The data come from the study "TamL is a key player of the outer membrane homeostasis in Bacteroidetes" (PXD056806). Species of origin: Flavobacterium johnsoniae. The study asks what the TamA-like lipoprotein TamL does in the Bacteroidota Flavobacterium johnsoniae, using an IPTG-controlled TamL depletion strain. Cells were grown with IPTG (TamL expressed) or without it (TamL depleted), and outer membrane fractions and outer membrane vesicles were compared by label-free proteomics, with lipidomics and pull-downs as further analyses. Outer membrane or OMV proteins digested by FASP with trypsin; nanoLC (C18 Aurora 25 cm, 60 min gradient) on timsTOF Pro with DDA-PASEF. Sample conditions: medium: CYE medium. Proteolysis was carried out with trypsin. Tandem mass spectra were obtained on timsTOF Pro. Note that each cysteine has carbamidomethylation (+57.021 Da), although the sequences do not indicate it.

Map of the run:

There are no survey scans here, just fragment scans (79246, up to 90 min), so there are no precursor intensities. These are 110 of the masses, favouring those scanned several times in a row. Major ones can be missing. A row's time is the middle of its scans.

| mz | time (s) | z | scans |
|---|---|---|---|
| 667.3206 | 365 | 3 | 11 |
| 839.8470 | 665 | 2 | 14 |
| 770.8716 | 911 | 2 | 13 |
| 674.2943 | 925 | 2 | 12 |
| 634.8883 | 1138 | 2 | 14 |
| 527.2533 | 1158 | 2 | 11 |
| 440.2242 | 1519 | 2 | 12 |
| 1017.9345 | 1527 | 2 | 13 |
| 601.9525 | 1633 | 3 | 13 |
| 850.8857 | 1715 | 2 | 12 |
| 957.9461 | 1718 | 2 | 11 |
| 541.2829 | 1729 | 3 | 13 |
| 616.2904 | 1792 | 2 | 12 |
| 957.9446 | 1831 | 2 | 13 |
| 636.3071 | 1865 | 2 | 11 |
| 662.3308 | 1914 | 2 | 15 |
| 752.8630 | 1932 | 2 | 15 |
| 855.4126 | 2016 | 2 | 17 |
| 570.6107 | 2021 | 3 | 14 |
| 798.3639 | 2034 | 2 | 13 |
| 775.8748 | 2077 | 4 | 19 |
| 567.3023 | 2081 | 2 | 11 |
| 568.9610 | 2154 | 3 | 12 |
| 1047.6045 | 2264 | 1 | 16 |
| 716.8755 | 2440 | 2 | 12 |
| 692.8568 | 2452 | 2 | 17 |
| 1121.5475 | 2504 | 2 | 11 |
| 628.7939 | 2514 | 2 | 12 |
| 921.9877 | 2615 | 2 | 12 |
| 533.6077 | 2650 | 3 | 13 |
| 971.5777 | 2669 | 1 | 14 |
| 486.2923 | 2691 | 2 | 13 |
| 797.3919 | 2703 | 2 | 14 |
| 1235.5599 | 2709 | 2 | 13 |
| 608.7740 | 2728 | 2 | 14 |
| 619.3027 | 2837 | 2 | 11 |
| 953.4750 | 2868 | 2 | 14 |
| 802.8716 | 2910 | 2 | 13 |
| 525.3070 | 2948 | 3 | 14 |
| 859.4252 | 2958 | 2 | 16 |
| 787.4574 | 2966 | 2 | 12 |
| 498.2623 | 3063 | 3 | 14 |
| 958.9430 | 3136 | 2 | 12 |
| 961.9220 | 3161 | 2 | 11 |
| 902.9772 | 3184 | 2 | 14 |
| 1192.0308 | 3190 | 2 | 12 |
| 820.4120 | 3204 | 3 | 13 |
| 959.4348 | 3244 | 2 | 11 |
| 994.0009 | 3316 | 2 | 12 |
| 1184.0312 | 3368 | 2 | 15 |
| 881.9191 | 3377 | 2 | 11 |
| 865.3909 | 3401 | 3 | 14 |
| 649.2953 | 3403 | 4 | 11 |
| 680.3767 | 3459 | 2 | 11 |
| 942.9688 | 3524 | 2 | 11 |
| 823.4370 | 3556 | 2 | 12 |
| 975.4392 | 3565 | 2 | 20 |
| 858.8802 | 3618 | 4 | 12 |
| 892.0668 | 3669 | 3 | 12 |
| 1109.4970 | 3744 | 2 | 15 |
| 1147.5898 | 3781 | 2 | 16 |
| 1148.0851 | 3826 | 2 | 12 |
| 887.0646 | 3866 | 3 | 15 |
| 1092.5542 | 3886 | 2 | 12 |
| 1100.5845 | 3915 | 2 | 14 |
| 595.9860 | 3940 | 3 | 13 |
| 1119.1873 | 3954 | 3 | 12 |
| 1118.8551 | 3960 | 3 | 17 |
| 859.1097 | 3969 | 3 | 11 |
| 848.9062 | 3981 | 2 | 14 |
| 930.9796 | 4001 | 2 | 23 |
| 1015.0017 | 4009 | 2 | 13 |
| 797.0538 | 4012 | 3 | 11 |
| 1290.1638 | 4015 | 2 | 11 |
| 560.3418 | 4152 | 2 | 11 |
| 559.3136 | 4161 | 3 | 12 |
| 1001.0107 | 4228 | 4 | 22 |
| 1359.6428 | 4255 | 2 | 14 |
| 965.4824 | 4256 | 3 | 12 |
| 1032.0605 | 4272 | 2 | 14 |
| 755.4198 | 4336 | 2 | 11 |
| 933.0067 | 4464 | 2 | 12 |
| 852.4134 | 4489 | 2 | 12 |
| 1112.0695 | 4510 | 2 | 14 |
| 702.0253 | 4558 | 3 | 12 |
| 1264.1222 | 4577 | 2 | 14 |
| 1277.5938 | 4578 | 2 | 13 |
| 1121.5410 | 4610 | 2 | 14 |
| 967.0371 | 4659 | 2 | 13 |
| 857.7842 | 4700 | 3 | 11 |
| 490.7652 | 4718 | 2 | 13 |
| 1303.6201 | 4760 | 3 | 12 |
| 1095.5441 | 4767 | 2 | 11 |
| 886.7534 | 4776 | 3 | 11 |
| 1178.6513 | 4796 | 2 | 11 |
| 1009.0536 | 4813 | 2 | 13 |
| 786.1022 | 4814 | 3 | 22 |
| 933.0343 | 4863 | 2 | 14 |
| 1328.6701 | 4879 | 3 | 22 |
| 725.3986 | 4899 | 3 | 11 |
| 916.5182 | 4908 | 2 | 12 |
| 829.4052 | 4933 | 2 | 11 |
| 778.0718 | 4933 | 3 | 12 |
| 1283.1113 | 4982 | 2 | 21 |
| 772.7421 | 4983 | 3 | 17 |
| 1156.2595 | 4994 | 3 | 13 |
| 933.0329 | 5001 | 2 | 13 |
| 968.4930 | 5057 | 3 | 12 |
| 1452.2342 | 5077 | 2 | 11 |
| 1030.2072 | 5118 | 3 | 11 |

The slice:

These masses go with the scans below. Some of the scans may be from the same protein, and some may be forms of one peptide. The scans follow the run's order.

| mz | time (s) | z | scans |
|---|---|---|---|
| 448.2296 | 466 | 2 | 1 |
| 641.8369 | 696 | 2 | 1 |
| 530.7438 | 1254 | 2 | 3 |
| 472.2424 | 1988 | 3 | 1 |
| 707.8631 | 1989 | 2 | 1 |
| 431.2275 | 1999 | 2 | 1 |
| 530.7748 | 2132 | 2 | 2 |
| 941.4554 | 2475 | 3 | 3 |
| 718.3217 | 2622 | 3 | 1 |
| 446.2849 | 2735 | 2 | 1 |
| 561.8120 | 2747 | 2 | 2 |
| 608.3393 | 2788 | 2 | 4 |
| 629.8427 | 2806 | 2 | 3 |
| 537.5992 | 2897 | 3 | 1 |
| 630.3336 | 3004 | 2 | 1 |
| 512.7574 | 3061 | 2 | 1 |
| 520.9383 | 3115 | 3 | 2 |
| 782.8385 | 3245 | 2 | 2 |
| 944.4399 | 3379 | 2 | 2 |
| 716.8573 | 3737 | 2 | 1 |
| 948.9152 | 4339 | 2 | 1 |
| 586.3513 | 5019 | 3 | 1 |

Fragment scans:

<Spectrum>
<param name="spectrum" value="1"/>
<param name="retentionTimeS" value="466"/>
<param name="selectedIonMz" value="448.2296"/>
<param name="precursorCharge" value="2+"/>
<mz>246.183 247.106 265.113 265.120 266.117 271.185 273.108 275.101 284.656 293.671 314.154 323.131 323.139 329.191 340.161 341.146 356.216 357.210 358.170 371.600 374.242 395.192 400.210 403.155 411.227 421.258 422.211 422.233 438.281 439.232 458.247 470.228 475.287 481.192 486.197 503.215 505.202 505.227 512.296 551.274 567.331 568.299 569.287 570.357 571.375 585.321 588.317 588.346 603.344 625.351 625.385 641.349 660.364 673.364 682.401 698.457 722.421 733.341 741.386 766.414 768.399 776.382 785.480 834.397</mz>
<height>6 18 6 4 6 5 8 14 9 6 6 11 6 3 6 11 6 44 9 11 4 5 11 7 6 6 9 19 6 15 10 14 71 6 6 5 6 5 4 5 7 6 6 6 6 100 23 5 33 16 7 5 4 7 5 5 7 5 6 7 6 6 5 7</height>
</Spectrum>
Interpreted peaks:
246.183: y_2 +VK
374.242: y_3 +Q
475.287: y_4 +T
603.344: y_5 +Q
766.414: y_6 +Y
275.101: b_2-H2O
265.120: a_2
Assignment: EYQTQVK
P(correct): 99%

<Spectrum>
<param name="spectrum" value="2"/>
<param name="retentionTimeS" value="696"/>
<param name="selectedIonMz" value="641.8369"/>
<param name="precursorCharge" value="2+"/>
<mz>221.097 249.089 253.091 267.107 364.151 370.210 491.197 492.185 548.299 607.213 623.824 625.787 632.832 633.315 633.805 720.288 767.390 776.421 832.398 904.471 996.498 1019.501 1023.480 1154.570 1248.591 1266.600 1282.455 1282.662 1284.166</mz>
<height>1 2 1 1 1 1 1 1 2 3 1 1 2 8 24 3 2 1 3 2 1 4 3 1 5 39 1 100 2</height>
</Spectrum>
Interpreted peaks:
767.390: y_7
996.498: y_9 +TQ
1154.570: y_11 +GT
1023.480: b_10
370.210: b_4-H2O
632.832: p-H2O++
633.315: p-NH3++
1282.662: p
Assignment: KGTTQSYGEAIK
P(correct): 90%

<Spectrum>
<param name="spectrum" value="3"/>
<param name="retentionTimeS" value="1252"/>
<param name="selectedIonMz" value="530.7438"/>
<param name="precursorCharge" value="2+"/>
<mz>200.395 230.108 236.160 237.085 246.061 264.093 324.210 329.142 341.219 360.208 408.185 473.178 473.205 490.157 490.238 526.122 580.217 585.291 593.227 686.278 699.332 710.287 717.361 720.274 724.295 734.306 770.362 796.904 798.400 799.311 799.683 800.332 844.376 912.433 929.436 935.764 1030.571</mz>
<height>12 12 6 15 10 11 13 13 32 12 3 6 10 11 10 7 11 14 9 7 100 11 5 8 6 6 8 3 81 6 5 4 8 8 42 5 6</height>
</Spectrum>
Interpreted peaks:
341.219: y_3 +PPK
585.291: y_5 +DE
699.332: y_6 +N
798.400: y_7 +V
929.436: y_8 +M
720.274: b_6
799.311: b_7-H2O
Assignment: MMVNDEPPK
P(correct): 99%

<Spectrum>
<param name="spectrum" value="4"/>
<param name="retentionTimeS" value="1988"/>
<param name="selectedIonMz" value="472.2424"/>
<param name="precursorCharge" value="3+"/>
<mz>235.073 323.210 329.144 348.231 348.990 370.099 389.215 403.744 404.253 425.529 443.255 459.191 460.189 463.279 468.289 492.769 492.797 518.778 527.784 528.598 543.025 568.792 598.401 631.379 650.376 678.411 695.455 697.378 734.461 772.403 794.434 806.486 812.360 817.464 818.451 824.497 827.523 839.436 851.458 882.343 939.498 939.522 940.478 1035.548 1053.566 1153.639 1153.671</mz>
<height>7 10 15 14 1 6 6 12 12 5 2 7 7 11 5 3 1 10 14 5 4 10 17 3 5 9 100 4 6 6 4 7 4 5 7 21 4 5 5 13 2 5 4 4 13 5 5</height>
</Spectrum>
Compared with scan 3, the neutral mass is about 354.23 Da heavier. Shifted by that mass: that scan's y_3 to 695.455 (y_6 here), y_5 to 939.522 (y_8 here), y_6 to 1053.566 (y_9 here).
Interpreted peaks:
598.401: y_5
695.455: y_6 +P
348.231: y_6++
824.497: y_7 +E
939.522: y_8 +D
1053.566: y_9 +N
806.486: y_7-H2O
403.744: y_7-H2O++
1035.548: y_9-H2O
518.778: y_9-NH3++
329.144: internal-VND
Assignment: MMVNDEPPKVVR
P(correct): 90%

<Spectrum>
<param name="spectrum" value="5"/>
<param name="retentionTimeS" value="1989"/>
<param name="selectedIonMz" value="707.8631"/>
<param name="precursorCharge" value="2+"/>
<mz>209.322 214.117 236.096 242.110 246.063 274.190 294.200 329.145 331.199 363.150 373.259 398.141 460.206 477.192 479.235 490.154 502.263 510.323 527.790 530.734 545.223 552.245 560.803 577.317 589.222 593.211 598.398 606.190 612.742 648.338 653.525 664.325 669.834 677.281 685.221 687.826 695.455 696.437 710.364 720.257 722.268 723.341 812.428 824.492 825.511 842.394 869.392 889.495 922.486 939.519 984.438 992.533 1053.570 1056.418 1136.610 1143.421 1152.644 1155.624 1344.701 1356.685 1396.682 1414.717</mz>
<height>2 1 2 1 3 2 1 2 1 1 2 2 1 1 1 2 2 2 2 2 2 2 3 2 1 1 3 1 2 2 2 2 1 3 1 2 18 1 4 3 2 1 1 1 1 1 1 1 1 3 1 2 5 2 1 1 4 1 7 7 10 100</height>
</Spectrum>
Same neutral mass as scan 4, in a different charge state and at about the same time. Recurring here: scan 4's y_5, y_6, y_7, y_8 and y_9.
Interpreted peaks:
274.190: y_2 +VR
373.259: y_3 +V
598.398: y_5 +PK
695.455: y_6 +P
824.492: y_7 +E
939.519: y_8 +D
1053.570: y_9 +N
1152.644: y_10 +V
720.257: b_6
922.486: y_8-NH3
1414.717: p
Assignment: MMVNDEPPKVVR
P(correct): 99%

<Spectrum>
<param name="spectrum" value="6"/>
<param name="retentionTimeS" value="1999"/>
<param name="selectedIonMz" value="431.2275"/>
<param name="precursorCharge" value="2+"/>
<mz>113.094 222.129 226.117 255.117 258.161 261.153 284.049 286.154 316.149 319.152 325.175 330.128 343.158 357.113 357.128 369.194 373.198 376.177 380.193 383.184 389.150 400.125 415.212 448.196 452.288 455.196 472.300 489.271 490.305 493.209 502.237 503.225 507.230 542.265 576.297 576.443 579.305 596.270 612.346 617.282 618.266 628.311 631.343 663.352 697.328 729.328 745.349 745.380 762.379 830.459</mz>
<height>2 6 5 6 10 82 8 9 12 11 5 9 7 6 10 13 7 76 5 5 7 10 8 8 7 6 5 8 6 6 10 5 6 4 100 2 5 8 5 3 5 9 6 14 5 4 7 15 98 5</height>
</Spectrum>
Interpreted peaks:
261.153: y_2 +NK
376.177: y_3 +D
489.271: y_4 +L
576.297: y_5 +S
762.379: y_6 +W
286.154: b_2 +VW
745.349: y_6-NH3
697.328: b_6-H2O
258.161: a_2
316.149: internal-SLD
343.158: internal-LDN
Assignment: VWSLDNK
P(correct): 95%

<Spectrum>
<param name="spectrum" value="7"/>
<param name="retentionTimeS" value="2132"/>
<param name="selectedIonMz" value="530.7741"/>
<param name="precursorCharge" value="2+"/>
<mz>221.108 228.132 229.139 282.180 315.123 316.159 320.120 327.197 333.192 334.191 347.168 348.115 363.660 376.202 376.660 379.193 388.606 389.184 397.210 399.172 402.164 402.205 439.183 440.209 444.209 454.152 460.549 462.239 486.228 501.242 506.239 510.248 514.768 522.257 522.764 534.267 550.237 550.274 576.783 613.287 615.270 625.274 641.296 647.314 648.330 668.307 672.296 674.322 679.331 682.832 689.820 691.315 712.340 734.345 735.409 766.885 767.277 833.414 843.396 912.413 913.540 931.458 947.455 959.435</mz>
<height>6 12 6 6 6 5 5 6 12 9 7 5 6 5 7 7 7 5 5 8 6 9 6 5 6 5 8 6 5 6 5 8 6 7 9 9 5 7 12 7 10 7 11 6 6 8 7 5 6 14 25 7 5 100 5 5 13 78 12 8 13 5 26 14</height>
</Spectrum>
Interpreted peaks:
333.192: y_2 +WK
462.239: y_3 +E
647.314: y_5 +NA
734.345: y_6 +S
833.414: y_7 +V
947.455: y_8 +N
228.132: b_2 +LN
327.197: b_3 +V
397.210: b_4-NH3
522.257: p-NH3++
402.164: internal-SNAE
522.764: p-NH3++ M+1
Assignment: LNVSNAEWK
P(correct): 99%

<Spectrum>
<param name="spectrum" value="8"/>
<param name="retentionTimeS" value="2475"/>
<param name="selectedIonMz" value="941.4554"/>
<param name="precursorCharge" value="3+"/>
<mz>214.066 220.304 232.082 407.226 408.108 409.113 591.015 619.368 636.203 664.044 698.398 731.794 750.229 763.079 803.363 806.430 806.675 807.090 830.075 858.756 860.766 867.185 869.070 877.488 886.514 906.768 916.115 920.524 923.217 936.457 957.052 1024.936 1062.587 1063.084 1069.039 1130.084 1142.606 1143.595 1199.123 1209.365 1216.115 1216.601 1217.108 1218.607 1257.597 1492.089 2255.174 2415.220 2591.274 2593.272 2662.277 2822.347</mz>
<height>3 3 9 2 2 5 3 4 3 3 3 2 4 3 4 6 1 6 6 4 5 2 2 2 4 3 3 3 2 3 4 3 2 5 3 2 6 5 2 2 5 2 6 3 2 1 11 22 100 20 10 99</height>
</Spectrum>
Interpreted peaks: none
Assignment: not identified

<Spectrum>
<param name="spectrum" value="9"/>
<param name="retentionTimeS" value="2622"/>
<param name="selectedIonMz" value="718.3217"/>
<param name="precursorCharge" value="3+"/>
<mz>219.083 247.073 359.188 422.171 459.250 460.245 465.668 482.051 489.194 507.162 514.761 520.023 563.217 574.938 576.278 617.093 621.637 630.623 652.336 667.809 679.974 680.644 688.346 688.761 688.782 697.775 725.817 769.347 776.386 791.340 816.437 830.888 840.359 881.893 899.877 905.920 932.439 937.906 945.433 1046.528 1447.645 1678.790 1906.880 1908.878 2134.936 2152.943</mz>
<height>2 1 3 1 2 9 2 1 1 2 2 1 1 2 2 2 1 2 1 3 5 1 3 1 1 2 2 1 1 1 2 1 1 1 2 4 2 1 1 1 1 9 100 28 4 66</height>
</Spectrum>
Interpreted peaks:
359.188: y_3 +PDK
460.245: y_4 +T
688.346: y_6 +LD
816.437: y_7 +K
459.250: y_8++ +T
1046.528: y_9 +E
652.336: y_11++ +KE
1678.790: y_14 +EMD
1906.880: y_16 +PM
679.974: y_17+++ +M
247.073: b_2 +DM
514.761: y_9-H2O++
830.888: y_14-H2O++
945.433: y_16-NH3++
937.906: b_16-NH3++
219.083: a_2
Assignment: DMPMEMDKEETKLDTPDK
P(correct): 99%

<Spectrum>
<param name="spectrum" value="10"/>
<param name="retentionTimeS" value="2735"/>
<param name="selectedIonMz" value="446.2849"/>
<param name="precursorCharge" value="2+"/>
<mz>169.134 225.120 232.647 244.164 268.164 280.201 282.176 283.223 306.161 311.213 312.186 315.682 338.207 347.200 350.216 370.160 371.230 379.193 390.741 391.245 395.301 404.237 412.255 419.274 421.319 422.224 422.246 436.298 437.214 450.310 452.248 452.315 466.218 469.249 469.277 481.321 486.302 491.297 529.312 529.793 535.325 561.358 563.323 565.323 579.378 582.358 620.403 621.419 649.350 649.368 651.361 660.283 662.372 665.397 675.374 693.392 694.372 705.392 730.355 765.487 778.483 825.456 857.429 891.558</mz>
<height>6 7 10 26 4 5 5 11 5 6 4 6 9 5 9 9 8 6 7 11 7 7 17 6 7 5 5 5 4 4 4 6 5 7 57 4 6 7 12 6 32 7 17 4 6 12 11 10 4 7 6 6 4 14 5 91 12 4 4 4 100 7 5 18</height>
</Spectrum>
Interpreted peaks:
244.164: y_2 +PK
412.255: y_4 +PA
469.277: y_5 +G
582.358: y_6 +I
665.397: y_7 +T[-18.0106]
778.483: y_8 +L
452.248: y_5-NH3
268.164: internal-IGP
Assignment: LLT[-18.0106]IGPAPK
P(correct): 90%

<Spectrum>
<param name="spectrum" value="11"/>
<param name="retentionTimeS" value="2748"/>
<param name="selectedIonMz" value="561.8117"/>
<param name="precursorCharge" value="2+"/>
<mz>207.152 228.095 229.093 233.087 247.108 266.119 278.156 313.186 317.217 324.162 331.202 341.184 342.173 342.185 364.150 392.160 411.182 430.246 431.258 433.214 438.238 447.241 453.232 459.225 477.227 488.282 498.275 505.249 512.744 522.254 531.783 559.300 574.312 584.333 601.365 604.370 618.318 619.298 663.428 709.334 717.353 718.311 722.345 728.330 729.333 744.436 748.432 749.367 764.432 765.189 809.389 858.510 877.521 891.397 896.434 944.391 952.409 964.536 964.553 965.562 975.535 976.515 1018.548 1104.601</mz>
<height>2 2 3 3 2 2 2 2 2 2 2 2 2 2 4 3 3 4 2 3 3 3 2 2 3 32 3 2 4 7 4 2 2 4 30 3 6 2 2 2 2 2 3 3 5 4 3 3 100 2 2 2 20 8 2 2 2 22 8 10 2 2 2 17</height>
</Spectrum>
Interpreted peaks:
317.217: y_3 +GIK
431.258: y_4 +N
488.282: y_5 +G
601.365: y_6 +I
764.432: y_7 +Y
877.521: y_8 +L
964.553: y_9 +S
522.254: b_5
976.515: b_10
584.333: y_6-NH3
1018.548: y_10-NH3
228.095: b_3-H2O
341.184: b_4-H2O
229.093: internal-GNG
965.562: y_9 M+1
Assignment: SASLYIGNGIK
P(correct): 99%

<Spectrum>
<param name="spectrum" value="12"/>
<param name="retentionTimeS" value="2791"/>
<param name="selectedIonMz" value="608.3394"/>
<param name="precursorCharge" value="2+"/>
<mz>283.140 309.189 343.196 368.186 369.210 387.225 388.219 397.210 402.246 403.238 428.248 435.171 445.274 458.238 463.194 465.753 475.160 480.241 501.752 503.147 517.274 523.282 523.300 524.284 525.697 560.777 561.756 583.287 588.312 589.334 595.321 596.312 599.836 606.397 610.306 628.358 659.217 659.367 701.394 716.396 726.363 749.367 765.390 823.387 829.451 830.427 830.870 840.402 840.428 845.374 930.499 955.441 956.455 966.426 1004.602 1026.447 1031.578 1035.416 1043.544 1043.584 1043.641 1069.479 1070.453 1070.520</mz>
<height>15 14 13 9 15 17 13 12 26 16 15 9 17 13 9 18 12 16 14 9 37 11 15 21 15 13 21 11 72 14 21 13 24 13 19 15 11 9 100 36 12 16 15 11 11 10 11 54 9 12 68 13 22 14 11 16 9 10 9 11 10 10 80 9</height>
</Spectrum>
Interpreted peaks:
403.238: y_3 +VER
517.274: y_4 +N
588.312: y_5 +A
701.394: y_6 +L
628.358: b_5
599.836: p-NH3++
Assignment: EKEKLANVER
P(correct): 90%
Probably co-isolated: FNDNMASYVR (2+), giving y_4 524.284, y_5 595.321, y_6 726.363, y_7 840.402, y_9 1069.479

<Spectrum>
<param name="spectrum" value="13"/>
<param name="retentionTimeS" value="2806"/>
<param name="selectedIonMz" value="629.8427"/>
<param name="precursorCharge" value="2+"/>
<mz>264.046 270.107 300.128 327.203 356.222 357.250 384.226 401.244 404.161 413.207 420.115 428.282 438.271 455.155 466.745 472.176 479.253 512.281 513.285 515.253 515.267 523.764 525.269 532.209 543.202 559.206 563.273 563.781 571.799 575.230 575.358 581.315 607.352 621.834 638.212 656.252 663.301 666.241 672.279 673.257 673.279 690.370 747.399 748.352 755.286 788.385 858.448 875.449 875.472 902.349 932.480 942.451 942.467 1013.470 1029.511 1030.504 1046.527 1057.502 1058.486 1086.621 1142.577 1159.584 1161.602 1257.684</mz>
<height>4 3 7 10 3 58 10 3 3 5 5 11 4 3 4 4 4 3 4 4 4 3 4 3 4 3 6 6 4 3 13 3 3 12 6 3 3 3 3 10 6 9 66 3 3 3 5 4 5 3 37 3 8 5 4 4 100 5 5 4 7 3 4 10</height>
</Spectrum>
Interpreted peaks:
357.250: y_3 +PLK
428.282: y_4 +A
575.358: y_5 +F
690.370: y_6 +D
747.399: y_7 +G
875.472: y_8 +Q
932.480: y_9 +G
466.745: y_9++
1046.527: y_10 +N
523.764: y_10++
327.203: b_3 +VIN
384.226: b_4 +G
512.281: b_5 +Q
858.448: y_8-NH3
1029.511: y_10-NH3
515.253: y_10-NH3++
1142.577: y_11-NH3
571.799: y_11-NH3++
300.128: internal-NGQ
Assignment: VINGQGDFAPLK
P(correct): 99%

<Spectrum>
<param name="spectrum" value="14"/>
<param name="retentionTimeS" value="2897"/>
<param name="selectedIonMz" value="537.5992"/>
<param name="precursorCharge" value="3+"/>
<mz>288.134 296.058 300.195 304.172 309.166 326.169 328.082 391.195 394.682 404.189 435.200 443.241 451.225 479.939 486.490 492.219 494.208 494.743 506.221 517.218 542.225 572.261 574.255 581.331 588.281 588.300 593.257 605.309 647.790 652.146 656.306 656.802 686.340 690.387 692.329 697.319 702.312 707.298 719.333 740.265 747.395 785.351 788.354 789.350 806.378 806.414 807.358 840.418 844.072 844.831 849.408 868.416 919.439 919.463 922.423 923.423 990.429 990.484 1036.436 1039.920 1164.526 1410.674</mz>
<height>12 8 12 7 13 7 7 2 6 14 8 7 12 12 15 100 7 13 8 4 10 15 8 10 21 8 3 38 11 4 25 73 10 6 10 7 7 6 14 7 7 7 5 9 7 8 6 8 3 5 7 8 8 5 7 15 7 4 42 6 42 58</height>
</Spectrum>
Interpreted peaks:
435.200: y_3 +MER
492.219: y_4 +G
605.309: y_5 +L
692.329: y_6 +S
806.378: y_7 +N
1036.436: y_9 +DD
1164.526: y_10 +K
656.306: y_11++ +F
1410.674: y_12 +V
300.195: b_3 +SIV
690.387: b_6 +FKD
919.463: b_8 +DN
588.281: y_5-NH3
789.350: y_7-NH3
394.682: y_7-H2O++
574.255: y_10-NH3++
647.790: y_11-NH3++
697.319: y_12-NH3++
451.225: b_8-H2O++
494.743: b_9-H2O++
391.195: internal-FKD
Assignment: SIVFKDDNSLGMER
P(correct): 99%

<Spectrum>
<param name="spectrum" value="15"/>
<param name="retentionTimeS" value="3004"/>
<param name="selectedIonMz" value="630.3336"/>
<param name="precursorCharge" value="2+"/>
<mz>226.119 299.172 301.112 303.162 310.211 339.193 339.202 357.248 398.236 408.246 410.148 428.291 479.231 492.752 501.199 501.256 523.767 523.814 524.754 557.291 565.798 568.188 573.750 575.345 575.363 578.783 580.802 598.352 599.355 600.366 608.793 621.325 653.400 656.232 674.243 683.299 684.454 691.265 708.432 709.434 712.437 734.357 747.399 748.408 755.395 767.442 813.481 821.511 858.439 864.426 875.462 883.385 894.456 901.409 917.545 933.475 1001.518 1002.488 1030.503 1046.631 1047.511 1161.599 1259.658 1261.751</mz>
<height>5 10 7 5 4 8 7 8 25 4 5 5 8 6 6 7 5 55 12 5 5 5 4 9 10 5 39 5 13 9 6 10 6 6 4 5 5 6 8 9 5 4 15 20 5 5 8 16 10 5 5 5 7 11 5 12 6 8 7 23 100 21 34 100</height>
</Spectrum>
Compared with scan 13, the neutral mass is about 0.98 Da heavier. The peaks in common include that scan's y_3, y_4, y_5, y_7 and y_8. Shifted by that mass: scan 13's y_10 to 1047.511.
Interpreted peaks:
357.248: y_3 +PLK
428.291: y_4 +A
575.363: y_5 +F
747.399: y_7 +GD
875.462: y_8 +Q
1047.511: y_10 +N[+0.9840]G
580.802: y_11++ +I
858.439: y_8-NH3
1030.503: y_10-NH3
621.325: p-H2O++
1259.658: p
Assignment: VIN[+0.9840]GQGDFAPLK
P(correct): 50%
Other candidates: VINGQ[+0.9840]GDFAPLK (15%); none of these (35%)

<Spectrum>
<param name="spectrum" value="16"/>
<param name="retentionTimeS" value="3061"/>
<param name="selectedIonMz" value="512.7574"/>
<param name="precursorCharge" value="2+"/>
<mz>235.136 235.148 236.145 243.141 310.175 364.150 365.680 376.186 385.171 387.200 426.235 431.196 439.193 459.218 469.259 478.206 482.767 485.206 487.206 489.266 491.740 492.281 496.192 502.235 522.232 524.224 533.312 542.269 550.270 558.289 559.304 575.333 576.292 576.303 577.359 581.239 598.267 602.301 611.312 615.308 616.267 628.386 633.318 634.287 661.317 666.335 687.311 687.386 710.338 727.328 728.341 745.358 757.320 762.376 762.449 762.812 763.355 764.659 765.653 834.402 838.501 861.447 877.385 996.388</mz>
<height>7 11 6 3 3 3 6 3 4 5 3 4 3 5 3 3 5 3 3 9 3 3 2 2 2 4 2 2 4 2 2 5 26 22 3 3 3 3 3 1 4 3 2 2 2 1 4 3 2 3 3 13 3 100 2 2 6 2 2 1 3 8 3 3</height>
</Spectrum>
Against scan 6, the neutral mass is about 163.06 Da heavier. Recurring here: that scan's y_3, y_4, y_5 and y_6.
Interpreted peaks:
376.186: y_3 +DNK
489.266: y_4 +L
576.303: y_5 +S
762.376: y_6 +W
861.447: y_7 +V
558.289: y_5-H2O
745.358: y_6-NH3
235.148: a_2
387.200: internal-WSL
Assignment: YVWSLDNK
P(correct): 99%

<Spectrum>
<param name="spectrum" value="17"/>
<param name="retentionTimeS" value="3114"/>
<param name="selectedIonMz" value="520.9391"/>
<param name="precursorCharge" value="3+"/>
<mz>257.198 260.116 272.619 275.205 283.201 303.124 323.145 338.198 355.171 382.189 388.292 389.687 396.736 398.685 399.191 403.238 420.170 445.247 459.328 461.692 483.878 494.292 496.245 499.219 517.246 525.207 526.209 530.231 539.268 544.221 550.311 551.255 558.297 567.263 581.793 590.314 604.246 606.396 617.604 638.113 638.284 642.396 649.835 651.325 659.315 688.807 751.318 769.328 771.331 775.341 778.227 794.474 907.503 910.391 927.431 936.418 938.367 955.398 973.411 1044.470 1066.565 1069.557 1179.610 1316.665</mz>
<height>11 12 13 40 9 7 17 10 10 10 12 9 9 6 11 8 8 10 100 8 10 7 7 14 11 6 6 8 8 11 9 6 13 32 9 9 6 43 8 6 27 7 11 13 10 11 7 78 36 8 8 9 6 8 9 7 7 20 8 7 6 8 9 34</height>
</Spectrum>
Interpreted peaks:
275.205: y_2 +KK
388.292: y_3 +I
459.328: y_4 +A
606.396: y_5 +F
396.736: y_6++ +W
907.503: y_7 +D
1179.610: y_10 +NAS
590.314: y_10++
1316.665: y_11 +H
382.189: b_3 +MLH
567.263: b_5 +NA
769.328: b_7 +SD
955.398: b_8 +W
257.198: y_2-H2O
445.247: y_7-H2O++
581.793: y_10-NH3++
649.835: y_11-H2O++
751.318: b_7-H2O
938.367: b_8-NH3
323.145: internal-HNA
Assignment: MLHNASDWFAIKK
P(correct): 99%

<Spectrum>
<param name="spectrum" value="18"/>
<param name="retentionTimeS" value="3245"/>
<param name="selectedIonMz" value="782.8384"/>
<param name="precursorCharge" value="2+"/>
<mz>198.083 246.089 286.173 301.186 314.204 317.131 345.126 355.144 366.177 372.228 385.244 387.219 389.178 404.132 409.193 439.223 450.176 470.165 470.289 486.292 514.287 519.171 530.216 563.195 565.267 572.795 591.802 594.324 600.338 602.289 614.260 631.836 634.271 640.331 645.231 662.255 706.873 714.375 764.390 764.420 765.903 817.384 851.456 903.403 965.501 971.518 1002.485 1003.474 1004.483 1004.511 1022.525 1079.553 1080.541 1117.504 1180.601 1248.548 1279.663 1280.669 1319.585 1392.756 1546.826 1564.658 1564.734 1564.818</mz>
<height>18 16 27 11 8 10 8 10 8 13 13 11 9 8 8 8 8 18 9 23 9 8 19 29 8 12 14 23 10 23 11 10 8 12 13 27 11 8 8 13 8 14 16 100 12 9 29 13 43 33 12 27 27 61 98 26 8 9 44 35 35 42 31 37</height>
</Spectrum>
Interpreted peaks:
439.223: y_3 +YEK
602.289: y_4 +Y
903.403: y_7 +SDV
1002.485: y_8 +V
1117.504: y_9 +D
1248.548: y_10 +M
1319.585: y_11 +A
246.089: b_2 +MN
317.131: b_3 +A
563.195: b_5 +MD
662.255: b_6 +V
645.231: b_6-NH3
634.271: a_6
1564.658: p
Assignment: MNAMDVSDVYYEK
P(correct): 99%
Probably co-isolated: TAIVTGGNSGLGFATAK (2+), giving b_4 385.244, b_5 486.292, y_6 594.324, b_7 600.338, b_8 714.375, y_10 965.501, b_11 971.518, y_11 1022.525, y_12 1079.553, y_13 1180.601, y_14 1279.663, y_15 1392.756

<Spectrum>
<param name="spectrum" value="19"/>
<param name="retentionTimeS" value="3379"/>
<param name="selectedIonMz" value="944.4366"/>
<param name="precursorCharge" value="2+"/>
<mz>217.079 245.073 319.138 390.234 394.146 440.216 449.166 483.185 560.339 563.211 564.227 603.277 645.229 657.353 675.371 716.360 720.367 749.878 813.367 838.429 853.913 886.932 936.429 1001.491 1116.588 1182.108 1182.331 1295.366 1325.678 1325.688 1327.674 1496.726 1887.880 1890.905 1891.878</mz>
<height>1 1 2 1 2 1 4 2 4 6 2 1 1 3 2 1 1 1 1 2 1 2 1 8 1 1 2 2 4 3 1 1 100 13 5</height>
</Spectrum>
Interpreted peaks:
390.234: y_3 +DKK
560.339: y_5 +GL
675.371: y_6 +D
838.429: y_7 +Y
1001.491: y_8 +Y
1325.678: y_11 +PNI
720.367: y_12++ +N
1496.726: y_13 +G
886.932: y_15++ +EF
245.073: b_2 +DE
449.166: b_4 +FG
563.211: b_5 +N
657.353: y_6-H2O
217.079: a_2
1887.880: p
319.138: internal-FGN
440.216: internal-IYY
Assignment: DEFGNPNIYYDGLDKK
P(correct): 99%

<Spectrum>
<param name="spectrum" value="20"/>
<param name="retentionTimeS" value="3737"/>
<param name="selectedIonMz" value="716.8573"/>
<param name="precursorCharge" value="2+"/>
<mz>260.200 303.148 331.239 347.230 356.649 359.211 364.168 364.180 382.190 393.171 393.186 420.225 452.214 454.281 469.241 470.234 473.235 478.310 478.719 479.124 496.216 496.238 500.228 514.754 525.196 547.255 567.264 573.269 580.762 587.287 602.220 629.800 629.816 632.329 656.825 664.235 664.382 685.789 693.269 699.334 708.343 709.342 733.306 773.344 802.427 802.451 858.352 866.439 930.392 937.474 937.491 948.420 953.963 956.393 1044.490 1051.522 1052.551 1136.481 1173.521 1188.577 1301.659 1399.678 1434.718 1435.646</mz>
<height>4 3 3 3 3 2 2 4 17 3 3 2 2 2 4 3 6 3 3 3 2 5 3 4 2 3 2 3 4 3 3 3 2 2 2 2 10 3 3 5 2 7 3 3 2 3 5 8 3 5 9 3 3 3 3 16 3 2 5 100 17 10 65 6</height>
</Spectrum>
Against scan 17, the neutral mass is about 128.10 Da lighter. The peaks in common include that scan's b_3 and b_5. Shifted by that mass: that scan's y_3 to 260.200 (y_2 here), y_4 to 331.239 (y_3 here), y_5 to 478.310 (y_4 here), y_10 to 1051.522 (y_9 here), y_11 to 1188.577 (y_10 here).
Interpreted peaks:
260.200: y_2 +IK
331.239: y_3 +A
478.310: y_4 +F
664.382: y_5 +W
866.439: y_7 +SD
937.474: y_8 +A
469.241: y_8++
1051.522: y_9 +N
1188.577: y_10 +H
1301.659: y_11 +L
382.190: b_3 +MLH
496.238: b_4 +N
567.264: b_5 +A
1173.521: b_10
364.180: b_3-H2O
708.343: p-NH3++
Assignment: MLHNASDWFAIK
P(correct): 99%

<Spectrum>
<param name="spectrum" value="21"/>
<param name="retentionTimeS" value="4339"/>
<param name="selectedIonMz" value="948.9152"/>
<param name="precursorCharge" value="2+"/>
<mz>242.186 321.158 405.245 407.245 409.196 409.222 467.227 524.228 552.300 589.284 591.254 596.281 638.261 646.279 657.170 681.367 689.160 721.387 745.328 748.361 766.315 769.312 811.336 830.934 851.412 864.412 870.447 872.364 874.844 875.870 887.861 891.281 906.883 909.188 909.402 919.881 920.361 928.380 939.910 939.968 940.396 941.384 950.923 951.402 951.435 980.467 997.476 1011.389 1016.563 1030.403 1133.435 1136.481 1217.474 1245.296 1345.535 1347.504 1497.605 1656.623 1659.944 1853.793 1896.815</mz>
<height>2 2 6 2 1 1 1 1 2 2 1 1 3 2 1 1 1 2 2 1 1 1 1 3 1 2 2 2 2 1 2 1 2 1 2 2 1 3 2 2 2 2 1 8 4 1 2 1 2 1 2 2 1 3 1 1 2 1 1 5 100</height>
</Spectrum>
Interpreted peaks:
409.196: y_3 +MMK
524.228: y_4 +D
638.261: y_5 +N
769.312: y_6 +M
1345.535: y_11
242.186: b_2 +LK
405.245: b_3 +Y
681.367: b_5 +FE
997.476: b_8 +GMQ
875.870: b_14++
1011.389: y_8-NH3
851.412: b_7-H2O
980.467: b_8-NH3
939.910: p-H2O++
940.396: p-NH3++
Assignment: LKYFEGMQMMNDMMK
P(correct): 90%

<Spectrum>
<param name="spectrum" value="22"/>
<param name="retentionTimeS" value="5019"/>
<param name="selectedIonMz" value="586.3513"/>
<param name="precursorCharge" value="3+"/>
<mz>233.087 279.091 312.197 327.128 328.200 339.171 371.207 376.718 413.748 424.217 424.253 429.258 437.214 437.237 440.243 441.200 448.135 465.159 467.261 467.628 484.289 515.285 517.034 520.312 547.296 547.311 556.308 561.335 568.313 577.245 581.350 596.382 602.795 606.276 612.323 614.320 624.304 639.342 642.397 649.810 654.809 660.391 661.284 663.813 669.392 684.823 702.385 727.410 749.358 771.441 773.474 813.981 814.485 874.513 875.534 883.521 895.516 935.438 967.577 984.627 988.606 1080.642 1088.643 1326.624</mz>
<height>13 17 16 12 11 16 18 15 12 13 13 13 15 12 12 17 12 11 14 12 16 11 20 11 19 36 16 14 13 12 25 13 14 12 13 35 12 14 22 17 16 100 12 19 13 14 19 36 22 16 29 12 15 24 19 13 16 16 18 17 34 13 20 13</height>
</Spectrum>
Interpreted peaks:
547.311: y_5
660.391: y_6 +L
773.474: y_7 +L
556.308: b_6
669.392: b_7 +L
883.521: b_9 +TI
Assignment: LAGINSLTITLLAESLK
P(correct): 90%

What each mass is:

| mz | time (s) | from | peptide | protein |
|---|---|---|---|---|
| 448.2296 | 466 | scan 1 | EYQTQVK | YceI-like domain-containing protein (A0A1M5FVA0) |
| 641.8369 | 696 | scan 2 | KGTTQSYGEAIK | Multicopper oxidase, type 3 (A5FFC4) |
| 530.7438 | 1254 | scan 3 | MMVNDEPPK | Multicopper oxidase, type 3 (A5FFC4) |
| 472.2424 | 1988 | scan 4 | MMVNDEPPKVVR | Multicopper oxidase, type 3 (A5FFC4) |
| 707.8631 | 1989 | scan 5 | MMVNDEPPKVVR | Multicopper oxidase, type 3 (A5FFC4) |
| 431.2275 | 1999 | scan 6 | VWSLDNK | Multicopper oxidase, type 3 (A5FFC4) |
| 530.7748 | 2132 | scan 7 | LNVSNAEWK | peptide-methionine (R)-S-oxide reductase (A5FNB1) |
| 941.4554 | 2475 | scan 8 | unassigned | - |
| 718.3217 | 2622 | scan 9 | DMPMEMDKEETKLDTPDK | Multicopper oxidase, type 3 (A5FFC4) |
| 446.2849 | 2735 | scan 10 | LLT[-18.0106]IGPAPK | Electron transport protein SCO1/SenC (A5FJC0) |
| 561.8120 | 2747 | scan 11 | SASLYIGNGIK | Multicopper oxidase, type 3 (A5FFC4) |
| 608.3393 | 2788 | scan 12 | EKEKLANVER | Protein involved in gliding motility SprE (A0A1M5HKA0) |
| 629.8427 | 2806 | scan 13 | VINGQGDFAPLK | Multicopper oxidase, type 3 (A5FFC4) |
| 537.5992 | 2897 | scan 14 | SIVFKDDNSLGMER | peptide-methionine (R)-S-oxide reductase (A5FNB1) |
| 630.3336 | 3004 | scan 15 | VIN[+0.9840]GQGDFAPLK (uncertain) | Multicopper oxidase, type 3 (A5FFC4), if the peptide is right |
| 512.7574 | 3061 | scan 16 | YVWSLDNK | Multicopper oxidase, type 3 (A5FFC4) |
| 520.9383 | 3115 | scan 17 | MLHNASDWFAIKK | Multicopper oxidase, type 3 (A5FFC4) |
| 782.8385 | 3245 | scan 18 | MNAMDVSDVYYEK | Multicopper oxidase, type 3 (A5FFC4) |
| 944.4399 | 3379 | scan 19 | DEFGNPNIYYDGLDKK | Electron transport protein SCO1/SenC (A5FJC0) |
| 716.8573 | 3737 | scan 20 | MLHNASDWFAIK | Multicopper oxidase, type 3 (A5FFC4) |
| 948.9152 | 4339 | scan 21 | LKYFEGMQMMNDMMK | Multicopper oxidase, type 3 (A5FFC4) |
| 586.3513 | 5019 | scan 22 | LAGINSLTITLLAESLK | YceI-like domain-containing protein (A0A1M5FVA0) |

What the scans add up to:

- Scans 1 and 22: 2 peptides of YceI-like domain-containing protein (SAMN05444388_101122, A0A1M5FVA0). These scans cover residues 66-82 and 133-139 of its 187 residues.
- Scans 2, 3, 4, 5, 6, 9, 11, 13, 16, 17, 18, 20 and 21: 12 peptides of Multicopper oxidase, type 3 (Fjoh_3078, A5FFC4). These scans cover residues 124-135, 285-308, 323-335, 428-438, 447-461, 498-515, 570-577 and 616-627 of its 871 residues. Scan 15 may belong here too.
- Scans 7 and 14: 2 peptides of peptide-methionine (R)-S-oxide reductase (Fjoh_0270, A5FNB1). These scans cover residues 56-64 and 130-143 of its 184 residues.
- Scans 10 and 19: 2 peptides of Electron transport protein SCO1/SenC (Fjoh_1663, A5FJC0). These scans cover residues 53-61 and 198-213 of its 228 residues.